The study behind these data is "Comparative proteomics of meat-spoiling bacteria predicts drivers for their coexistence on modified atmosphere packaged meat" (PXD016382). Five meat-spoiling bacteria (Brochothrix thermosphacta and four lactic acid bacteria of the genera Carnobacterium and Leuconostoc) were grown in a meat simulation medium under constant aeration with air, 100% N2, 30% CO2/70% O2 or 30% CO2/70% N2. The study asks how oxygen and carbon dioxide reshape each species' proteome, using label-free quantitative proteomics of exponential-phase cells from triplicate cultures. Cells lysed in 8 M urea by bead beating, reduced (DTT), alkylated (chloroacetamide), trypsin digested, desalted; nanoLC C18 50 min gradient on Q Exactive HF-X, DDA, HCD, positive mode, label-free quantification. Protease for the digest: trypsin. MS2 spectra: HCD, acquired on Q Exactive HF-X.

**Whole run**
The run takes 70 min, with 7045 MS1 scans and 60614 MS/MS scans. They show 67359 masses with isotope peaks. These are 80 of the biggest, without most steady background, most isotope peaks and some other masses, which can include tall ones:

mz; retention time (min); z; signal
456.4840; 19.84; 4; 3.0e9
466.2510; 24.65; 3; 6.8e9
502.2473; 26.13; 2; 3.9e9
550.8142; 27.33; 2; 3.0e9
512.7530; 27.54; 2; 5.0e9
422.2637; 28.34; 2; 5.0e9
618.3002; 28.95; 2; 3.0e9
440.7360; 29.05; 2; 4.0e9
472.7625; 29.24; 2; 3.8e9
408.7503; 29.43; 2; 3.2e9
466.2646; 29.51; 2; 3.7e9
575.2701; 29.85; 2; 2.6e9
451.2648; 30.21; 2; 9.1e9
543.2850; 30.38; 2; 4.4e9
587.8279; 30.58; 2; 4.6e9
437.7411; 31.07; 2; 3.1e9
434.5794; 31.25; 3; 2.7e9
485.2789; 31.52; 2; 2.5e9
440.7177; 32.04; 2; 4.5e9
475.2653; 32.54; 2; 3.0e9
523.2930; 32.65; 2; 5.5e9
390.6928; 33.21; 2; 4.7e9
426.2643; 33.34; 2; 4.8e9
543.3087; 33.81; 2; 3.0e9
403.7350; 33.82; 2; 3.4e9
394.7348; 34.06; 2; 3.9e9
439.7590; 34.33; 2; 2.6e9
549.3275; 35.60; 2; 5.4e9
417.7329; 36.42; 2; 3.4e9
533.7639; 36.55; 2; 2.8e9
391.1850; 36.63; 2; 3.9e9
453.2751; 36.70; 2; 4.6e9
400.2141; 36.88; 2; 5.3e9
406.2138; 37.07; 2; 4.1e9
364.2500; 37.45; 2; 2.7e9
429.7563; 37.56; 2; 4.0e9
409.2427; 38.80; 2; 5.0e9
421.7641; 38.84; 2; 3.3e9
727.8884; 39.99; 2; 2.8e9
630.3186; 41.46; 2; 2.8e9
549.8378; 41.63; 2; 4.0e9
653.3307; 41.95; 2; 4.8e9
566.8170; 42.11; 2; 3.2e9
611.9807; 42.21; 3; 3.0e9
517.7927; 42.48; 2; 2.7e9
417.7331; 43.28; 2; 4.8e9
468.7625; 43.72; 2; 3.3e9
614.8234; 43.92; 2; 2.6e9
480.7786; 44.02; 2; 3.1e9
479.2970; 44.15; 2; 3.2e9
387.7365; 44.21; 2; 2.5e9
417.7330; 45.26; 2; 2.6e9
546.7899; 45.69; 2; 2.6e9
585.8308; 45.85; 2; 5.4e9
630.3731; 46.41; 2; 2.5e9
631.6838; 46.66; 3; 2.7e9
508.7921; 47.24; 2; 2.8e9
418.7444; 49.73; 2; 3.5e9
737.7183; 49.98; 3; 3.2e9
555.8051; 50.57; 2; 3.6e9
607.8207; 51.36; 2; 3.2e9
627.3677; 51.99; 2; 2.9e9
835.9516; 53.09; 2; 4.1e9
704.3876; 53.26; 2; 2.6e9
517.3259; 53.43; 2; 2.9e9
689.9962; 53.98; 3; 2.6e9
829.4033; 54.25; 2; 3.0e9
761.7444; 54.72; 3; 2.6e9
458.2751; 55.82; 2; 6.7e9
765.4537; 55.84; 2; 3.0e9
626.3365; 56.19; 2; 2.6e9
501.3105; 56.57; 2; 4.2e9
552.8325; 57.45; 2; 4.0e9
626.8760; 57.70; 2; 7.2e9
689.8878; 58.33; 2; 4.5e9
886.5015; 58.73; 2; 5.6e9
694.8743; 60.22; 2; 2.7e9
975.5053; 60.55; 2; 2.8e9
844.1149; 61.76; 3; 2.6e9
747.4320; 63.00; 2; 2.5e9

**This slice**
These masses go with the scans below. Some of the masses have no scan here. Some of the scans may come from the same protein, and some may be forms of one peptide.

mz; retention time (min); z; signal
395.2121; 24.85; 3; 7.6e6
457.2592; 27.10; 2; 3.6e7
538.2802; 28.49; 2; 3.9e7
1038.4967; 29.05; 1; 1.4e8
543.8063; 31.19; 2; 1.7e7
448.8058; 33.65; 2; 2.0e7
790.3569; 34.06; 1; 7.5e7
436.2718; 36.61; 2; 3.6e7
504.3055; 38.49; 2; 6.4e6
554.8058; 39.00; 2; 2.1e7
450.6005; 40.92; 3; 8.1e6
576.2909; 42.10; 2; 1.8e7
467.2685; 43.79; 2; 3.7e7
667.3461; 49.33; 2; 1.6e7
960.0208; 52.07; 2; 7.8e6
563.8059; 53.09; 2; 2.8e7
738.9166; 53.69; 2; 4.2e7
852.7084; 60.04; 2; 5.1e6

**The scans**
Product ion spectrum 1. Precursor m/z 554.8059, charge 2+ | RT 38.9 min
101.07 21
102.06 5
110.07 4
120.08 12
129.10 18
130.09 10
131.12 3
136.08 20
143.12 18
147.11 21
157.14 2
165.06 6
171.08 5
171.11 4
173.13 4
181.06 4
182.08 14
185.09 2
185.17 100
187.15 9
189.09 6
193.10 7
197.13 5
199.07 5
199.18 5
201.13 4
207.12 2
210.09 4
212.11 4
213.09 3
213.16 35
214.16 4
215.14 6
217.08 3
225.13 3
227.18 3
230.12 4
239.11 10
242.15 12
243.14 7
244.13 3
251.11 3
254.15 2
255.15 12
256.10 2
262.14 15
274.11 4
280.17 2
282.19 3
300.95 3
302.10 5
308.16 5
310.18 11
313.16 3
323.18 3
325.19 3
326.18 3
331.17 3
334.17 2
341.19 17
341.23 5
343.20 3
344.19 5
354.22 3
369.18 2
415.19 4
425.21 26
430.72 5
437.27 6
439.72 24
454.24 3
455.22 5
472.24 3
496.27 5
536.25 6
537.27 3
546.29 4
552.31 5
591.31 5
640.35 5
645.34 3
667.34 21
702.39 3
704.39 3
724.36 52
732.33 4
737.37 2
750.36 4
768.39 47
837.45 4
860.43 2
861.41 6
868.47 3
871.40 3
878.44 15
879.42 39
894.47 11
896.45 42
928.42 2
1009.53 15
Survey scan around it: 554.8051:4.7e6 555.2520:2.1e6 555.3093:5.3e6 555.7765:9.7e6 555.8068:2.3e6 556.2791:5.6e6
Labelled peaks: 147.11 = y1+ +K; 262.14 = y2+ +D; 425.21 = y3+ +Y; 667.34 = y5+ +LE; 334.17 = y5++; 768.39 = y6+ +T; 896.45 = y7+ +Q; 1009.53 = y8+ +L; 213.16 = b2+ +VL; 341.23 = b3+ +Q; 129.10 = y1-H2O+; 130.09 = y1-NH3+; 244.13 = y2-H2O+; 536.25 = y4-H2O+; 878.44 = y7-H2O+; 879.42 = y7-NH3+; 439.72 = y7-H2O++; 496.27 = y8-H2O++; 185.17 = a2+; 546.29 = p-NH3++; 187.15 = int(TL-CO); 197.13 = int(TL-H2O); 212.11 = int(QT-H2O); 214.16 = int(LQ-CO); 215.14 = int(TL); 225.13 = int(LE-H2O); 230.12 = int(QT); 242.15 = int(LQ); 243.14 = int(LE); 325.19 = int(LQT-H2O); 326.18 = int(TLE-H2O); 343.20 = int(LQT); 344.19 = int(TLE); 472.24 = int(QTLE); 101.07 = immonium Q; 102.06 = immonium E; 136.08 = immonium Y
Candidate peptides:
  VLQTLEYDK | 99%
Source protein: Endonuclease MutS2 (mutS2, A0A9Q3XTJ0)
Looks chimeric with: ESGLGDEIYK, 2+, precursor 555.78. Ions: 217.08 = b2+; 274.11 = b3+; 310.18 = y2+; 552.31 = y4+; 724.36 = y6+; 837.45 = y7+; 894.47 = y8+

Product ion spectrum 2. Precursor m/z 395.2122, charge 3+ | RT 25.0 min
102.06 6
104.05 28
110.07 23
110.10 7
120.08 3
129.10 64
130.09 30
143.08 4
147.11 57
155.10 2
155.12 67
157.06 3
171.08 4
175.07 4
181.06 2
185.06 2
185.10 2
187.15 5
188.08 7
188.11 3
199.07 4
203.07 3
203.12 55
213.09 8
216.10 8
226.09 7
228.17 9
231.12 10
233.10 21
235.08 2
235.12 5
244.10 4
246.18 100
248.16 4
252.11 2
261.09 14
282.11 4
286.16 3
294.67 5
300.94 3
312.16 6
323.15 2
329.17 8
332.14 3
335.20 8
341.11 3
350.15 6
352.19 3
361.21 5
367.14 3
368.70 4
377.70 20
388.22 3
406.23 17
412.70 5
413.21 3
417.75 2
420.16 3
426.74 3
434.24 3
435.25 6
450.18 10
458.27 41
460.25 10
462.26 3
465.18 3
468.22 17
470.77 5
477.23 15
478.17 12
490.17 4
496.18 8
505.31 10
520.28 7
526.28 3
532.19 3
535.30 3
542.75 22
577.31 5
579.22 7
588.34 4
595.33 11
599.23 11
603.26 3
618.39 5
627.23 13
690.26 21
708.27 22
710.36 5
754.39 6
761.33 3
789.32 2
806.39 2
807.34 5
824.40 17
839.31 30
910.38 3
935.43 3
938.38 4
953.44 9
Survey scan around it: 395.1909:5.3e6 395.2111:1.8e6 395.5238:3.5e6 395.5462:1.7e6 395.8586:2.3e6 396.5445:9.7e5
Labelled peaks: 147.11 = y1+ +K; 248.16 = y2+ +T; 335.20 = y3+ +S; 406.23 = y4+ +A; 505.31 = y5+ +V; 618.39 = y6+ +I; 435.25 = y8++ +NH; 470.77 = y9++ +A; 535.30 = y10++ +E; 244.10 = b2+ +NE; 129.10 = y1-H2O+; 130.09 = y1-NH3+; 388.22 = y4-H2O+; 426.74 = y8-NH3++; 462.26 = y9-NH3++; 526.28 = y10-H2O++; 226.09 = b2-H2O+; 216.10 = a2+; 102.06 = immonium E; 110.07 = immonium H
Candidate peptides:
  NEANHIVASTK | 99%
Source protein: Endonuclease MutS2 (mutS2, A0A9Q3XTJ0)
Looks chimeric with: VMENDHPDVK, 3+, precursor 395.19. Ions: 231.12 = b2+; 246.18 = y2+; 361.21 = y3+; 458.27 = y4+; 595.33 = y5+; 824.40 = y7+; 938.38 = b8+; 953.44 = y8+

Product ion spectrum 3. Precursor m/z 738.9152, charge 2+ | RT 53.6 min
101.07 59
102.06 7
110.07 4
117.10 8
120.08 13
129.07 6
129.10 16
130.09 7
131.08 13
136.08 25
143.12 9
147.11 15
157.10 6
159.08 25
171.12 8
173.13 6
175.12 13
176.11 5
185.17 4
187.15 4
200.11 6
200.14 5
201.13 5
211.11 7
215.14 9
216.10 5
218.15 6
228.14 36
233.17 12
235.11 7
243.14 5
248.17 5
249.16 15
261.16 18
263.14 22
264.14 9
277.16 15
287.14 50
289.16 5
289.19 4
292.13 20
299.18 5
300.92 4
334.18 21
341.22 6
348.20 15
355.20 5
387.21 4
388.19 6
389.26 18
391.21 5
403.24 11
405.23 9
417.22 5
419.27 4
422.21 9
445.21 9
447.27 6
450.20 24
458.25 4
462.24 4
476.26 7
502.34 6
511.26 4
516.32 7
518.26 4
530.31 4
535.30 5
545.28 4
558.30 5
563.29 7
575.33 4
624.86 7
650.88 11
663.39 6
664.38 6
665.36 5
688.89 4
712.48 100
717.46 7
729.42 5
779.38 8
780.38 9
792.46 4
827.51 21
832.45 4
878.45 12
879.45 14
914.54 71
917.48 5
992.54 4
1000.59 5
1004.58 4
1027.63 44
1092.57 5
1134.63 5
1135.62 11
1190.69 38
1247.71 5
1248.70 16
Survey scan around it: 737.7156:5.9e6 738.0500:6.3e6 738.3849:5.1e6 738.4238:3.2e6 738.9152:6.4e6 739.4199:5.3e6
Labelled peaks: 175.12 = y1+ +R; 389.26 = y3+ +TI; 502.34 = y4+ +I; 712.48 = y6+ +PI; 827.51 = y7+ +D; 914.54 = y8+ +S; 1027.63 = y9+ +L; 1190.69 = y10+ +Y; 159.08 = b2+ +SA; 287.14 = b3+ +Q; 450.20 = b4+ +Y; 563.29 = b5+ +L; 650.88 = y11-H2O++; 545.28 = b5-H2O+; 131.08 = a2+; 422.21 = a4+; 535.30 = a5+; 476.26 = int(AQYL); 101.07 = immonium Q; 136.08 = immonium Y
Candidate peptides:
  SAQYLSDPIITIR | 99%
Source protein: Endonuclease MutS2 (mutS2, A0A9Q3XTJ0)
Looks chimeric with: LGEHNIDVLEGNEQFINAAK, 3+, precursor 737.72. Ions: 147.11 = y1+; 171.12 = b2+; 218.15 = y2+; 289.19 = y3+; 403.24 = y4+; 516.32 = y5+; 663.39 = y6+; 779.38 = b7+; 878.45 = b8+

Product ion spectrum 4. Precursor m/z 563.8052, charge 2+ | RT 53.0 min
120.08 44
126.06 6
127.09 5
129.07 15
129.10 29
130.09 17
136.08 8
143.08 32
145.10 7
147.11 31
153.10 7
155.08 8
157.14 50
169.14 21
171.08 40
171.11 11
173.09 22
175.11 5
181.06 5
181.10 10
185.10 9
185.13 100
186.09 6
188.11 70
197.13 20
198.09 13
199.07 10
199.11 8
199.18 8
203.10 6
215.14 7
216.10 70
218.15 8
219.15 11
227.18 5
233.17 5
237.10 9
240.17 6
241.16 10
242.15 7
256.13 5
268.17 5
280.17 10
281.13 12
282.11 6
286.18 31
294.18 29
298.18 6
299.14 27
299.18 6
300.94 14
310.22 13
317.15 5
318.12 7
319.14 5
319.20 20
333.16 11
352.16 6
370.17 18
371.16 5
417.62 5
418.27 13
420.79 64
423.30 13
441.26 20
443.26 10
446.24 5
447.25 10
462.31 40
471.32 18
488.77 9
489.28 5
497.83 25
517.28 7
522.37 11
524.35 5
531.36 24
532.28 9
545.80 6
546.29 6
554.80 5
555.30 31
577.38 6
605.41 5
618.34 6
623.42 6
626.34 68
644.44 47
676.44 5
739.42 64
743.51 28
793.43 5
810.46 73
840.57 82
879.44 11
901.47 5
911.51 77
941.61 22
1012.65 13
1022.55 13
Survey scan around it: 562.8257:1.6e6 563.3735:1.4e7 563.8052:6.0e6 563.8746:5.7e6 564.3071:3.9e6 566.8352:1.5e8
Labelled peaks: 147.11 = y1+ +K; 294.18 = y2+ +F; 441.26 = y3+ +F; 555.30 = y4+ +N; 626.34 = y5+ +A; 739.42 = y6+ +I; 810.46 = y7+ +A; 911.51 = y8+ +T; 216.10 = b2+ +NT; 317.15 = b3+ +T; 129.10 = y1-H2O+; 130.09 = y1-NH3+; 793.43 = y7-NH3+; 447.25 = y8-H2O++; 198.09 = b2-H2O+; 199.07 = b2-NH3+; 299.14 = b3-H2O+; 370.17 = b4-H2O+; 371.16 = b4-NH3+; 188.11 = a2+; 554.80 = p-H2O++; 299.18 = int(IAN); 333.16 = int(ANF); 446.24 = int(IANF); 120.08 = immonium F
Candidate peptides:
  NTTAIANFFK | 99%
Source protein: Endonuclease MutS2 (mutS2, A0A9Q3XTJ0)
Looks chimeric with: IATPVLLVTAK, 2+, precursor 563.37. Ions: 185.13 = b2+; 218.15 = y2+; 286.18 = b3+; 319.20 = y3+; 418.27 = y4+; 531.36 = y5+; 644.44 = y6+; 743.51 = y7+; 840.57 = y8+; 941.61 = y9+; 1012.65 = y10+

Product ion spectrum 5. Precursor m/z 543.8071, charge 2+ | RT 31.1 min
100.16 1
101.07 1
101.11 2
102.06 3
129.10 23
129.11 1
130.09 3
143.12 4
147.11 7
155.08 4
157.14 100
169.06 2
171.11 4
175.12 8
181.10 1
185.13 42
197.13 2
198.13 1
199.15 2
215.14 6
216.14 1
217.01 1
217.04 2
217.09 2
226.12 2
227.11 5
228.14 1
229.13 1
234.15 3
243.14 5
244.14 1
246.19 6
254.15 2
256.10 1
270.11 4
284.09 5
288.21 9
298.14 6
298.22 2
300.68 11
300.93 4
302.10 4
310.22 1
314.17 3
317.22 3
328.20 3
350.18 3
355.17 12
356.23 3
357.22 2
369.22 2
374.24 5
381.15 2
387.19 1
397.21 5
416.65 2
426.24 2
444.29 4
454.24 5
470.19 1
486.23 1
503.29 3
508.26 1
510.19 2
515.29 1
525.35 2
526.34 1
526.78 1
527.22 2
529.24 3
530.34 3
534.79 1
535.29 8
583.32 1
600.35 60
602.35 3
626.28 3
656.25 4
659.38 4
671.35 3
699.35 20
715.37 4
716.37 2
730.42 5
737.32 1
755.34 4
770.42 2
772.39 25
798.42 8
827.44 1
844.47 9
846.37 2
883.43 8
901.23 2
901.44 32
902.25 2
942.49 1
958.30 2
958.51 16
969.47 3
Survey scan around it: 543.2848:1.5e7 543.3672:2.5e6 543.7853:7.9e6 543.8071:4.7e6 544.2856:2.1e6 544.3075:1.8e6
Labelled peaks: 175.12 = y1+ +R; 288.21 = y2+ +L; 530.34 = y4+ +LE; 659.38 = y5+ +E; 730.42 = y6+ +A; 844.47 = y7+ +N; 958.51 = y8+ +N; 827.44 = y7-NH3+; 226.12 = b2-NH3+; 101.11 = a1+; 534.79 = p-H2O++; 535.29 = p-NH3++; 102.06 = immonium E; 129.11 = immonium R
Candidate peptides:
  KNNAELELR | 90%
Source protein: Endonuclease MutS2 (mutS2, A0A9Q3XTJ0)
Looks chimeric with: ALEGDPEQVK, 2+, precursor 543.28. Ions: 147.11 = y1+; 185.13 = b2+; 246.19 = y2+; 314.17 = b3+; 374.24 = y3+; 503.29 = y4+; 600.35 = y5+; 715.37 = y6+; 772.39 = y7+; 901.44 = y8+

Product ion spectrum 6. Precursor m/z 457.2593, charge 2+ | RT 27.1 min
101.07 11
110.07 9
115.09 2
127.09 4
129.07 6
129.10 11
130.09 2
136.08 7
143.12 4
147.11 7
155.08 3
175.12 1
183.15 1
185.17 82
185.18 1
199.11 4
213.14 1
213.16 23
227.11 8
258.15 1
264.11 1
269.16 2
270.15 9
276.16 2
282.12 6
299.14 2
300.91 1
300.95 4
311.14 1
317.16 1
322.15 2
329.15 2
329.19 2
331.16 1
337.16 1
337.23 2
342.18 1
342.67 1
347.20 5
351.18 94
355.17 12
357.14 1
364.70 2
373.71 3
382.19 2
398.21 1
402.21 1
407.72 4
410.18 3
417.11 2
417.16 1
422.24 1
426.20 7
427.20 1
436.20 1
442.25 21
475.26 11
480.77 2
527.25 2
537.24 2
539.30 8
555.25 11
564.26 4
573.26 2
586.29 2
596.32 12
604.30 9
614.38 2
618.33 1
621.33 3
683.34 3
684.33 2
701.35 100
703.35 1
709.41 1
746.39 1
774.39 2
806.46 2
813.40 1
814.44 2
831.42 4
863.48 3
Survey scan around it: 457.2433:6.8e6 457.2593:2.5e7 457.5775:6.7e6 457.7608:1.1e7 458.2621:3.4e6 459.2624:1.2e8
Labelled peaks: 147.11 = y1+ +K; 276.16 = y2+ +E; 347.20 = y3+ +A; 475.26 = y4+ +Q; 604.30 = y5+ +E; 701.35 = y6+ +P; 351.18 = y6++; 814.44 = y7+ +L; 407.72 = y7++; 213.16 = b2+ +VL; 129.10 = y1-H2O+; 130.09 = y1-NH3+; 258.15 = y2-H2O+; 586.29 = y5-H2O+; 683.34 = y6-H2O+; 684.33 = y6-NH3+; 342.18 = y6-H2O++; 342.67 = y6-NH3++; 621.33 = b6-NH3+; 185.17 = a2+; 199.11 = int(PE-CO); 227.11 = int(PE); 311.14 = int(EQA-H2O); 329.15 = int(EQA); 355.17 = int(PEQ); 426.20 = int(PEQA); 555.25 = int(PEQAE); 101.07 = immonium Q
Candidate peptides:
  VLPEQAEK | 99%
Source protein: Endonuclease MutS2 (mutS2, A0A9Q3XTJ0)

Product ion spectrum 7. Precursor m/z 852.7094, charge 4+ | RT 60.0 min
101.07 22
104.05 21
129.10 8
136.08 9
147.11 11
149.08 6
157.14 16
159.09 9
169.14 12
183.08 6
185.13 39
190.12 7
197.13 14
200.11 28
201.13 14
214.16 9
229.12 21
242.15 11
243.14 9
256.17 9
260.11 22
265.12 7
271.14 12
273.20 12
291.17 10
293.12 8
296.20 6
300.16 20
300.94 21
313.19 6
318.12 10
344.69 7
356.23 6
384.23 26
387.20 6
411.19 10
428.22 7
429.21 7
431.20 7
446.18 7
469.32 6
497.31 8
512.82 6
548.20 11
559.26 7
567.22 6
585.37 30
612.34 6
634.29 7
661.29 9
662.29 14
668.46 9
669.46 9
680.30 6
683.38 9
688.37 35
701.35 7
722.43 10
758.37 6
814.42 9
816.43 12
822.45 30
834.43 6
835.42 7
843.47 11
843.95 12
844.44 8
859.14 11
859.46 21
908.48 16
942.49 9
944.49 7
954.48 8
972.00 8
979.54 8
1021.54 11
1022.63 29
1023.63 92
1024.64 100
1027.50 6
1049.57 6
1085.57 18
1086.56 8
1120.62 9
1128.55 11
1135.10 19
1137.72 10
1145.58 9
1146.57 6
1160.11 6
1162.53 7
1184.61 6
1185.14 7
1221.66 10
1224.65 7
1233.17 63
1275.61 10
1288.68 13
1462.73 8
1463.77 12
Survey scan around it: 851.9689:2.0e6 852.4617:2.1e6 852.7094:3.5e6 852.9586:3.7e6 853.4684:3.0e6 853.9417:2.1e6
Labelled peaks: 147.11 = y1+ +K; 585.37 = y5+; 722.43 = y6+ +H; 979.54 = y8+ +AW; 1463.77 = y12+; 972.00 = y16++; 1085.57 = y18++ +NI; 1135.10 = y19++ +V; 1233.17 = y21++ +PV; 822.45 = y21+++; 185.13 = b2+ +LA; 256.17 = b3+ +A; 384.23 = b4+ +Q; 497.31 = b5+ +L; 612.34 = b6+ +D; 683.38 = b7+ +A; 814.42 = b8+ +M; 942.49 = b9+ +Q; 1086.56 = b20++; 129.10 = y1-H2O+; 1224.65 = y21-NH3++; 1288.68 = y22-NH3++; 1021.54 = b10-H2O+; 157.14 = a2+; 469.32 = a5+; 271.14 = int(AAQ); 296.20 = int(PVV); 300.16 = int(LDA); 313.19 = int(AQL); 318.12 = int(DAM); 428.22 = int(AQLD); 431.20 = int(LDAM); 446.18 = int(DAMQ); 101.07 = immonium Q; 104.05 = immonium M; 159.09 = immonium W
Candidate peptides:
  LAAQLDAMQPVVNIENHVDLQQAWHPLLDK with an M+1 precursor | 99%
Source protein: Endonuclease MutS2 (mutS2, A0A9Q3XTJ0)

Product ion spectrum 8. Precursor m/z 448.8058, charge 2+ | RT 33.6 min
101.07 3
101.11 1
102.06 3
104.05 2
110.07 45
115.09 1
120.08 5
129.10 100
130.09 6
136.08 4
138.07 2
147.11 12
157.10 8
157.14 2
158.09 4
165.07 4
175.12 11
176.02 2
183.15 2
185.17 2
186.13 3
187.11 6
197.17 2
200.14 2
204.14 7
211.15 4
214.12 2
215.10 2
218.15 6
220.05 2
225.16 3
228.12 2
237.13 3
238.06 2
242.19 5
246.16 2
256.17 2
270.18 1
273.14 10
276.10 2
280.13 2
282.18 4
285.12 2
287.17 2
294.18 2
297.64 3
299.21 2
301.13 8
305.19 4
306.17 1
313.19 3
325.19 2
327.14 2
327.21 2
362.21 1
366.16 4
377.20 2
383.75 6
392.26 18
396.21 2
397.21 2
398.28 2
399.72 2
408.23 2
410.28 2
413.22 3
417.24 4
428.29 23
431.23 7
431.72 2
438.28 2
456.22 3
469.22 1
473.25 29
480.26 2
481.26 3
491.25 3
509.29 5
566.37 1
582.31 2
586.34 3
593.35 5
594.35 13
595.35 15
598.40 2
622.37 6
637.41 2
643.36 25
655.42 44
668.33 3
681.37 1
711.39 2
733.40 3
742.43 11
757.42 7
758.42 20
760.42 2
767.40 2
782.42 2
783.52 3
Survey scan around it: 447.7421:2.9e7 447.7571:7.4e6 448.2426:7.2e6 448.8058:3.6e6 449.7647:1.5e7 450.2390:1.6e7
Labelled peaks: 147.11 = y1+ +K; 218.15 = y2+ +A; 428.29 = y4+ +PL; 598.40 = y6+ +GI; 655.42 = y7+ +G; 783.52 = y8+ +K; 392.26 = y8++; 242.19 = b2+ +LK; 299.21 = b3+ +G; 566.37 = b6+ +GIP; 129.10 = y1-H2O+; 130.09 = y1-NH3+; 200.14 = y2-H2O+; 410.28 = y4-H2O+; 383.75 = y8-NH3++; 225.16 = b2-NH3+; 282.18 = b3-NH3+; 325.19 = int(GGIP); 101.11 = immonium K
Candidate peptides:
  LKGGIPLAK | 99%
Source protein: Endonuclease MutS2 (mutS2, A0A9Q3XTJ0)

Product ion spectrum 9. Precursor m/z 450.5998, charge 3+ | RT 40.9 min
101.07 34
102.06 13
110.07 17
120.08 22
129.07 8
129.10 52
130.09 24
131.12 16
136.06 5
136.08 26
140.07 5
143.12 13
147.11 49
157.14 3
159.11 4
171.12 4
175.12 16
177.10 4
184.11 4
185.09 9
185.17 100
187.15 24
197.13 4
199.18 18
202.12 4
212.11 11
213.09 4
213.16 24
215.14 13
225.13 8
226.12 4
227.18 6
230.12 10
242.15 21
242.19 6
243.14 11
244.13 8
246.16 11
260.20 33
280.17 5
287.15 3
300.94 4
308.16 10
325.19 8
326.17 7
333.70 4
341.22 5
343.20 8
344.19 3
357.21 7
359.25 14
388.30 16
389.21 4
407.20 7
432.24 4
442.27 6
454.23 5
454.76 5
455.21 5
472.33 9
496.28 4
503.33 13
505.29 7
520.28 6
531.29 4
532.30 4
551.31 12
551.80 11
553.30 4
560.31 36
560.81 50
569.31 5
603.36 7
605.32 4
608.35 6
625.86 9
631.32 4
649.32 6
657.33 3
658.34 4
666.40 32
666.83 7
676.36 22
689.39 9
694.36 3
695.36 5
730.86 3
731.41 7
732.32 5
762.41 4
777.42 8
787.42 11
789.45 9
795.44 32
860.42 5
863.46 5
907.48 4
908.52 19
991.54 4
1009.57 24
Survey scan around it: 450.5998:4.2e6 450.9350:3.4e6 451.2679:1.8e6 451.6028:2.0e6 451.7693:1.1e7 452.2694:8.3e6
Relative to scan 1, the neutral mass is about 241.18 Da heavier. Recurring here: that scan's b2+, b3+ and y1+. Shifted by that mass, divided by the ion's charge: scan 1's y2+ to 503.33 (y4+ here), y3+ to 666.40 (y5+ here), y5+ to 908.52 (y7+ here), y5++ to 454.76 (y7++ here), y6+ to 1009.57 (y8+ here).
Labelled peaks: 147.11 = y1+ +K; 260.20 = y2+ +I; 388.30 = y3+ +K; 503.33 = y4+ +D; 666.40 = y5+ +Y; 333.70 = y5++; 795.44 = y6+ +E; 908.52 = y7+ +L; 454.76 = y7++; 1009.57 = y8+ +T; 505.29 = y8++; 569.31 = y9++ +Q; 625.86 = y10++ +L; 213.16 = b2+ +VL; 341.22 = b3+ +Q; 442.27 = b4+ +T; 129.10 = y1-H2O+; 130.09 = y1-NH3+; 242.19 = y2-H2O+; 325.19 = y5-NH3++; 777.42 = y6-H2O+; 389.21 = y6-H2O++; 496.28 = y8-H2O++; 560.31 = y9-H2O++; 560.81 = y9-NH3++; 185.17 = a2+; 187.15 = int(TL-CO); 197.13 = int(TL-H2O); 202.12 = int(QT-CO); 212.11 = int(QT-H2O); 215.14 = int(TL); 225.13 = int(LE-H2O); 230.12 = int(QT); 242.15 = int(LQ); 243.14 = int(LE); 244.13 = int(DK); 326.17 = int(TLE-H2O); 343.20 = int(LQT); 344.19 = int(TLE); 407.20 = int(YDK); 520.28 = int(YDKI); 101.07 = immonium Q; 102.06 = immonium E; 136.08 = immonium Y
Candidate peptides:
  VLQTLEYDKIK | 99%
Source protein: Endonuclease MutS2 (mutS2, A0A9Q3XTJ0)

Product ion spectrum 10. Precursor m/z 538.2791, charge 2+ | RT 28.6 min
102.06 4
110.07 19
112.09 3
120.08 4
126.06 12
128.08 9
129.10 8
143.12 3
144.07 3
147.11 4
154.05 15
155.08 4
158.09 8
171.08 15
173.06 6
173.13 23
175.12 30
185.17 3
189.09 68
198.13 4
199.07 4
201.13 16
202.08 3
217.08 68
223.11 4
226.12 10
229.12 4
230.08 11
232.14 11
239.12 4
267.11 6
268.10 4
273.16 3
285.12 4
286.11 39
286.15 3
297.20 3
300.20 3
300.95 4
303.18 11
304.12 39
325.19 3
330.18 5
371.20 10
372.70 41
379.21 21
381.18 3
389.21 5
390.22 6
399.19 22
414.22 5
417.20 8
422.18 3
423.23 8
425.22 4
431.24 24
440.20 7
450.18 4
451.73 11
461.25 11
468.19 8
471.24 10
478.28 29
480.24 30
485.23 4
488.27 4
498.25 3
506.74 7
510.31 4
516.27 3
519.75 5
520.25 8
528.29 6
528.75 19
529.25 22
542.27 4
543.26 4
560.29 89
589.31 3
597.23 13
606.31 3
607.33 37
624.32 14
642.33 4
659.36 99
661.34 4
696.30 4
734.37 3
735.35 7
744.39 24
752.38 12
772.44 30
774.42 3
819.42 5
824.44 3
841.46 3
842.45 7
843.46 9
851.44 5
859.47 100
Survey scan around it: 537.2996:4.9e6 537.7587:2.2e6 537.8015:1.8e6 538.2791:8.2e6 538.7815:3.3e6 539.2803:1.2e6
Labelled peaks: 175.12 = y1+ +R; 303.18 = y2+ +Q; 431.24 = y3+ +Q; 560.29 = y4+ +E; 659.36 = y5+ +V; 330.18 = y5++; 772.44 = y6+ +L; 859.47 = y7+ +S; 217.08 = b2+ +SE; 304.12 = b3+ +S; 417.20 = b4+ +L; 516.27 = b5+ +V; 158.09 = y1-NH3+; 286.15 = y2-NH3+; 414.22 = y3-NH3+; 542.27 = y4-H2O+; 543.26 = y4-NH3+; 642.33 = y5-NH3+; 841.46 = y7-H2O+; 842.45 = y7-NH3+; 199.07 = b2-H2O+; 286.11 = b3-H2O+; 399.19 = b4-H2O+; 189.09 = a2+; 389.21 = a4+; 173.13 = int(SL-CO); 201.13 = int(SL); 229.12 = int(VE); 300.20 = int(SLV); 102.06 = immonium E; 112.09 = immonium R-NH3
Candidate peptides:
  SESLVEQQR | 99%
Source protein: a variant or close relative of Endonuclease MutS2 (mutS2, A0A9Q3XTJ0)

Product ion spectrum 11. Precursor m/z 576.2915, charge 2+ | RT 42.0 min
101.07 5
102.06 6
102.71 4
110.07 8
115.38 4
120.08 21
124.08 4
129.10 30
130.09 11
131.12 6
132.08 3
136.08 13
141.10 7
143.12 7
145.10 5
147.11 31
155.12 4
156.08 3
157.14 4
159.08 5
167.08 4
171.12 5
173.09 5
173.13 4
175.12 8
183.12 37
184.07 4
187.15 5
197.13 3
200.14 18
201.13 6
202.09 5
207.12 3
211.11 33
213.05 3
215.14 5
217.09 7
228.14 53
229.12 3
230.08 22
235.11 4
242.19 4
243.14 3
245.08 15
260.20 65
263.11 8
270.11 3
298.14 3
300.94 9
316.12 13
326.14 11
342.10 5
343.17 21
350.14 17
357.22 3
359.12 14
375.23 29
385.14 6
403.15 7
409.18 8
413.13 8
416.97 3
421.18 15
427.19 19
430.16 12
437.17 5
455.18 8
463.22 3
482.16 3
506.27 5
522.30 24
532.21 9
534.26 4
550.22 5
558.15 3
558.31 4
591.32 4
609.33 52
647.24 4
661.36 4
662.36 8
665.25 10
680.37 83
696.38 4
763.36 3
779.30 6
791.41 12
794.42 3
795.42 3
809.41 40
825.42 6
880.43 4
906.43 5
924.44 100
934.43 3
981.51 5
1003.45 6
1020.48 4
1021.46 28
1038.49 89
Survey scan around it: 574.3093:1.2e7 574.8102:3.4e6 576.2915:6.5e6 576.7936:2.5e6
Labelled peaks: 147.11 = y1+ +K; 260.20 = y2+ +L; 375.23 = y3+ +D; 522.30 = y4+ +F; 609.33 = y5+ +S; 680.37 = y6+ +A; 809.41 = y7+ +E; 924.44 = y8+ +D; 1038.49 = y9+ +N; 228.14 = b2+ +IN; 343.17 = b3+ +D; 129.10 = y1-H2O+; 130.09 = y1-NH3+; 242.19 = y2-H2O+; 357.22 = y3-H2O+; 591.32 = y5-H2O+; 662.36 = y6-H2O+; 791.41 = y7-H2O+; 906.43 = y8-H2O+; 1020.48 = y9-H2O+; 1021.46 = y9-NH3+; 211.11 = b2-NH3+; 326.14 = b3-NH3+; 455.18 = b4-NH3+; 200.14 = a2+; 159.08 = int(AS); 201.13 = int(DL-CO); 202.09 = int(ND-CO); 207.12 = int(SF-CO); 217.09 = int(DE-CO); 229.12 = int(DL); 230.08 = int(ND); 235.11 = int(SF); 245.08 = int(DE); 263.11 = int(FD); 316.12 = int(DEA); 350.14 = int(SFD); 359.12 = int(NDE); 403.15 = int(DEAS); 421.18 = int(ASFD); 430.16 = int(NDEA); 102.06 = immonium E; 120.08 = immonium F
Candidate peptides:
  INDEASFDLK | 99%
Source protein: Endonuclease MutS2 (mutS2, A0A9Q3XTJ0)

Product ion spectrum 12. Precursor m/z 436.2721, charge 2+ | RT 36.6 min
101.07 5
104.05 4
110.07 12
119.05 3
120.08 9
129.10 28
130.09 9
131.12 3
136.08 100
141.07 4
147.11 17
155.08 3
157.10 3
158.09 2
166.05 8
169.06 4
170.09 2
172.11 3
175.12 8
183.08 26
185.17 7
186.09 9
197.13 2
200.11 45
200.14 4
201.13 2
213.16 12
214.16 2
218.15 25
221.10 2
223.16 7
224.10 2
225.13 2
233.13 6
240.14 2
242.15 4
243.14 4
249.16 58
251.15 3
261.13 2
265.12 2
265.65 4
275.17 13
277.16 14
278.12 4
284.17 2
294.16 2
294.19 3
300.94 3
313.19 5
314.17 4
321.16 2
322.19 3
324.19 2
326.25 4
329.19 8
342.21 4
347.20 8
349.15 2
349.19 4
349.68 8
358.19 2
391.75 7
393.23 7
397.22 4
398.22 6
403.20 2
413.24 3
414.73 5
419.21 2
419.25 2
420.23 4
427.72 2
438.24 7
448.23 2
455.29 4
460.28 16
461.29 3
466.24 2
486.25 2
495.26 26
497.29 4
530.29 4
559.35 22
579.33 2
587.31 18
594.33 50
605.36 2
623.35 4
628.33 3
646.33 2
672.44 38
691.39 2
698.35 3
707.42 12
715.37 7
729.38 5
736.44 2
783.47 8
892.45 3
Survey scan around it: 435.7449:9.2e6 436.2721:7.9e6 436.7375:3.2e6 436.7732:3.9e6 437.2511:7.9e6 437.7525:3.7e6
Labelled peaks: 147.11 = y1+ +K; 218.15 = y2+ +A; 347.20 = y3+ +E; 460.28 = y4+ +L; 559.35 = y5+ +V; 672.44 = y6+ +I; 200.11 = b2+ +AQ; 313.19 = b3+ +I; 129.10 = y1-H2O+; 130.09 = y1-NH3+; 200.14 = y2-H2O+; 201.13 = y2-NH3+; 329.19 = y3-H2O+; 783.47 = y7-NH3+; 391.75 = y7-H2O++; 183.08 = b2-NH3+; 707.42 = b7-H2O+; 172.11 = a2+; 314.17 = int(LEA); 324.19 = int(VLE-H2O); 326.25 = int(IVL); 342.21 = int(VLE); 413.24 = int(VLEA); 455.29 = int(IVLE); 101.07 = immonium Q
Candidate peptides:
  AQIVLEAK | 99%
Source protein: Endonuclease MutS2 (mutS2, A0A9Q3XTJ0)
Looks chimeric with: YLVGYGAK, 2+, precursor 435.74. Ions: 275.17 = y3+; 277.16 = b2+; 438.24 = y4+; 495.26 = y5+; 594.33 = y6+

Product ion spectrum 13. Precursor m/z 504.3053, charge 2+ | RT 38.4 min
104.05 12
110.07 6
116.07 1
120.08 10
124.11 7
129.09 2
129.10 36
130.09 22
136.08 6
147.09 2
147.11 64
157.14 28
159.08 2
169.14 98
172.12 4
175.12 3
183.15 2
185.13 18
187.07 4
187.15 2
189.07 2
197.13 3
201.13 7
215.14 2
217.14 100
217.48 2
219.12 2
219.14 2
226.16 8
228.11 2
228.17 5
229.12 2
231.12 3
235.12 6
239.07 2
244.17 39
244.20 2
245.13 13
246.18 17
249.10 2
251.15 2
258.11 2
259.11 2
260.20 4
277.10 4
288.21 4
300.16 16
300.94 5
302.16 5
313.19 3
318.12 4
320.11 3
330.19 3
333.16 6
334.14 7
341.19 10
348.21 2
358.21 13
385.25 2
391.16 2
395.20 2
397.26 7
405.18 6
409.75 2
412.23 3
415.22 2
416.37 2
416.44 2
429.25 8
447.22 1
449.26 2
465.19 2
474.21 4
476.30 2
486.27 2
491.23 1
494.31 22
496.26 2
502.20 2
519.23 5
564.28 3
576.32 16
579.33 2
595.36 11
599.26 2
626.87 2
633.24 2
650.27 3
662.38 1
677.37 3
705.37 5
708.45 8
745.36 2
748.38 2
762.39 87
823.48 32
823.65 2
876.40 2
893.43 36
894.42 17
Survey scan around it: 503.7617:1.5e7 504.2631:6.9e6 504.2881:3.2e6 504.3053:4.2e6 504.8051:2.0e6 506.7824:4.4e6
Labelled peaks: 147.11 = y1+ +K; 260.20 = y2+ +L; 397.26 = y3+ +H; 494.31 = y4+ +P; 595.36 = y5+ +T; 708.45 = y6+ +I; 823.48 = y7+ +D; 185.13 = b2+ +LA; 300.16 = b3+ +D; 129.10 = y1-H2O+; 130.09 = y1-NH3+; 476.30 = y4-H2O+; 157.14 = a2+; 348.21 = int(PHL); 449.26 = int(ITPH); 110.07 = immonium H
Candidate peptides:
  LADITPHLK | 99%
Source protein: Endonuclease MutS2 (mutS2, A0A9Q3XTJ0)
Looks chimeric with: IMGEFANPK, 2+, precursor 503.76. Ions: 244.17 = y2+; 245.13 = b2+; 302.16 = b3+; 358.21 = y3+; 429.25 = y4+; 576.32 = y5+; 705.37 = y6+; 762.39 = y7+; 893.43 = y8+

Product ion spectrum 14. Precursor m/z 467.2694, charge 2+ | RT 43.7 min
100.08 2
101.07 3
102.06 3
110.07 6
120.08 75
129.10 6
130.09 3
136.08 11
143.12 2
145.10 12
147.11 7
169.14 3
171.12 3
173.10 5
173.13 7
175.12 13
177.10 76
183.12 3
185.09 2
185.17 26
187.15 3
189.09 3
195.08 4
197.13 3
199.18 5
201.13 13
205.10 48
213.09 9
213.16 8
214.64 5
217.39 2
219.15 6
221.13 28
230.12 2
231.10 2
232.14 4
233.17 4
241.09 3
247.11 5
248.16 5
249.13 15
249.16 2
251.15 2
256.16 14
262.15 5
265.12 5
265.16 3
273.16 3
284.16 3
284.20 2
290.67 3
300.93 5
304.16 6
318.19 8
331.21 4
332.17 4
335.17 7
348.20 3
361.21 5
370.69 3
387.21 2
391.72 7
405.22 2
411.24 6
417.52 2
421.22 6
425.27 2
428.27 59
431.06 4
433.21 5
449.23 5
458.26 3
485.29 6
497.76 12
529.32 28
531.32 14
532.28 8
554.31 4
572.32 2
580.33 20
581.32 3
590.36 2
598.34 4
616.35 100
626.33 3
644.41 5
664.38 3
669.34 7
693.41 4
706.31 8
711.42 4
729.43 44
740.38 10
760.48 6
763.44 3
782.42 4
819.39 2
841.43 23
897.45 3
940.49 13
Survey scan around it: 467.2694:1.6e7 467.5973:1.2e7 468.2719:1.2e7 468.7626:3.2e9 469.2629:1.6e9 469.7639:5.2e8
Labelled peaks: 175.12 = y1+ +R; 232.14 = y2+ +G; 331.21 = y3+ +V; 428.27 = y4+ +P; 214.64 = y4++; 529.32 = y5+ +T; 265.16 = y5++; 616.35 = y6+ +S; 729.43 = y7+ +L; 205.10 = b2+ +GF; 318.19 = b3+ +L; 405.22 = b4+ +S; 411.24 = y4-NH3+; 256.16 = y5-H2O++; 598.34 = y6-H2O+; 711.42 = y7-H2O+; 387.21 = b4-H2O+; 177.10 = a2+; 458.26 = p-H2O++; 169.14 = int(PV-CO); 173.13 = int(LS-CO); 183.12 = int(LS-H2O); 189.09 = int(ST); 197.13 = int(PV); 201.13 = int(LS); 348.20 = int(FLS); 120.08 = immonium F
Candidate peptides:
  GFLSTPVGR | 99%
Source protein: Endonuclease MutS2 (mutS2, A0A9Q3XTJ0)
Looks chimeric with: LVTFVTGEEHIR, 3+, precursor 467.59. Ions: 213.16 = b2+; 425.27 = y3+; 554.31 = y4+; 740.38 = y6+; 841.43 = y7+; 940.49 = y8+

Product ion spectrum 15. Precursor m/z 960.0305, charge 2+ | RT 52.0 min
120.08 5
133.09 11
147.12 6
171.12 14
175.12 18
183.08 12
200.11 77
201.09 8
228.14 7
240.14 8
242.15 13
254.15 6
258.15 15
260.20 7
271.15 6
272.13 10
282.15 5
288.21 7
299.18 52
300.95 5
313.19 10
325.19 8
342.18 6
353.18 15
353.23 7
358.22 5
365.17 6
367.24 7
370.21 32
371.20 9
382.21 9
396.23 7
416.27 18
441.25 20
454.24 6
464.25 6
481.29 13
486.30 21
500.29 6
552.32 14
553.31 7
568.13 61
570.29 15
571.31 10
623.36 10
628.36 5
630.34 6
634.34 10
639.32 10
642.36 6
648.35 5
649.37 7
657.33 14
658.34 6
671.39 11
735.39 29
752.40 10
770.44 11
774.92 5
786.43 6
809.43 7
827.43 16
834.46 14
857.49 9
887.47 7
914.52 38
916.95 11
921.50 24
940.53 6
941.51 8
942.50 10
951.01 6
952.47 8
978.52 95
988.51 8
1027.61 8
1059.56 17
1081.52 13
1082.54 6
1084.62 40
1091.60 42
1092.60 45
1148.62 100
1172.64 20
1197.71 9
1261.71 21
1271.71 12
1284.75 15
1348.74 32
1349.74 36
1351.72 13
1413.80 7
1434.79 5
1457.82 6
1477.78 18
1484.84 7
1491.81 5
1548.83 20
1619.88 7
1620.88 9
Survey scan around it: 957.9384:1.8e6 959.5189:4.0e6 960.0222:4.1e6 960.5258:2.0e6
Labelled peaks: 147.12 = y1+ +K; 260.20 = y2+ +L; 486.30 = y4+ +PE; 649.37 = y5+ +Y; 786.43 = y6+ +H; 887.47 = y7+ +T; 988.51 = y8+ +T; 1059.56 = y9+ +A; 1172.64 = y10+ +I; 1271.71 = y11+ +V; 1434.79 = y12+ +Y; 1491.81 = y13+ +G; 1548.83 = y14+ +G; 774.92 = y14++; 171.12 = b2+ +VA; 258.15 = b3+ +S; 648.35 = b7+; 240.14 = b3-H2O+; 353.23 = b4-H2O+; 630.34 = b7-H2O+; 951.01 = p-H2O++
Candidate peptides:
  VASLGGYVIATTHYPELK | 90%
Source protein: Endonuclease MutS2 (mutS2, A0A9Q3XTJ0)
Looks chimeric with: AQVAAESLGLGSVTM(+15.99)AGALR, 2+, precursor 959.51. Ions: 175.12 = y1+; 200.11 = b2+; 288.21 = y2+; 299.18 = b3+; 370.21 = b4+; 416.27 = y4+; 441.25 = b5+; 634.34 = y6+; 657.33 = b7+; 735.39 = y7+; 827.43 = b9+; 834.46 = y8+; 921.50 = y9+; 940.53 = b10+; 978.52 = y10+; 1091.60 = y11+; 1148.62 = y12+; 1261.71 = y13+; 1348.74 = y14+; 1477.78 = y15+

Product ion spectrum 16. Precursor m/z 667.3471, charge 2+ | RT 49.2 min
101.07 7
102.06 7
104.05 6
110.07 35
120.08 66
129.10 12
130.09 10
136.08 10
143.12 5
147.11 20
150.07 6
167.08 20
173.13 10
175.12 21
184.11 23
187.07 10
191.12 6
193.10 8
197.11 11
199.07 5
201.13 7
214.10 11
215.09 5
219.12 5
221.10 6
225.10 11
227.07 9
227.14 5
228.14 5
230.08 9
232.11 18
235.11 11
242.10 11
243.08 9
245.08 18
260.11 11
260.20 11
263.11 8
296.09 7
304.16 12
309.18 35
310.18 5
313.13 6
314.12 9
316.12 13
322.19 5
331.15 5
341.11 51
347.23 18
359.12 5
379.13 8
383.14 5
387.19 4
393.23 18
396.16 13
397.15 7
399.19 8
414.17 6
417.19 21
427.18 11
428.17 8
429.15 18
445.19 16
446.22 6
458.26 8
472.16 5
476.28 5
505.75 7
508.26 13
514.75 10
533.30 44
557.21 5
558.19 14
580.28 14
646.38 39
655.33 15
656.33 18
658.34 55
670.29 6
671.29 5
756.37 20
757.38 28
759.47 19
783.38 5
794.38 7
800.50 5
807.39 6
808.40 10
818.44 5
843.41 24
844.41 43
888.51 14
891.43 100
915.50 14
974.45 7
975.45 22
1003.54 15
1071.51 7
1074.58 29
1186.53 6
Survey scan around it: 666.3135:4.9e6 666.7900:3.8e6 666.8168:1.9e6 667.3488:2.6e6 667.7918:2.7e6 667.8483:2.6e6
Labelled peaks: 147.11 = y1+ +K; 260.20 = y2+ +L; 347.23 = y3+ +S; 476.28 = y4+ +E; 533.30 = y5+ +G; 646.38 = y6+ +I; 759.47 = y7+ +I; 888.51 = y8+ +E; 1003.54 = y9+ +D; 1074.58 = y10+ +A; 260.11 = b2+ +QM; 331.15 = b3+ +A; 129.10 = y1-H2O+; 130.09 = y1-NH3+; 242.10 = b2-H2O+; 243.08 = b2-NH3+; 313.13 = b3-H2O+; 314.12 = b3-NH3+; 428.17 = b4-H2O+; 429.15 = b4-NH3+; 557.21 = b5-H2O+; 558.19 = b5-NH3+; 670.29 = b6-H2O+; 783.38 = b7-H2O+; 101.07 = a1+; 232.11 = a2+; 658.34 = p-H2O++; 316.12 = int(ADE); 387.19 = int(IGES); 102.06 = immonium E; 104.05 = immonium M
Candidate peptides:
  QMADEIIGESLK | 99%
Source protein: Endonuclease MutS2 (mutS2, A0A9Q3XTJ0)

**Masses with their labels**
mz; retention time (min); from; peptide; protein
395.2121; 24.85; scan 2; NEANHIVASTK; mutS2
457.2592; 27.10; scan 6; VLPEQAEK; mutS2
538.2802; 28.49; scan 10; SESLVEQQR; a variant or close relative of mutS2
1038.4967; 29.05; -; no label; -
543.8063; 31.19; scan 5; KNNAELELR; mutS2
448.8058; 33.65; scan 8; LKGGIPLAK; mutS2
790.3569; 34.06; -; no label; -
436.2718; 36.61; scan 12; AQIVLEAK; mutS2
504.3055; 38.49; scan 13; LADITPHLK; mutS2
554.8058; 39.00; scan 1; VLQTLEYDK; mutS2
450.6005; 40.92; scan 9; VLQTLEYDKIK; mutS2
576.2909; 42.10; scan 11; INDEASFDLK; mutS2
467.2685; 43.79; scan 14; GFLSTPVGR; mutS2
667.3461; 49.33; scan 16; QMADEIIGESLK; mutS2
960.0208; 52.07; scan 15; VASLGGYVIATTHYPELK; mutS2
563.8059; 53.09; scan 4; NTTAIANFFK; mutS2
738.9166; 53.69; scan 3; SAQYLSDPIITIR; mutS2
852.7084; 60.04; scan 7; LAAQLDAMQPVVNIENHVDLQQAWHPLLDK with an M+1 precursor; mutS2

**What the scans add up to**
- Scans 1, 2, 3, 4, 5, 6, 7, 8, 9, 10, 11, 12, 13, 14, 15 and 16: 16 peptides of Endonuclease MutS2 (mutS2, A0A9Q3XTJ0) or of its close relatives.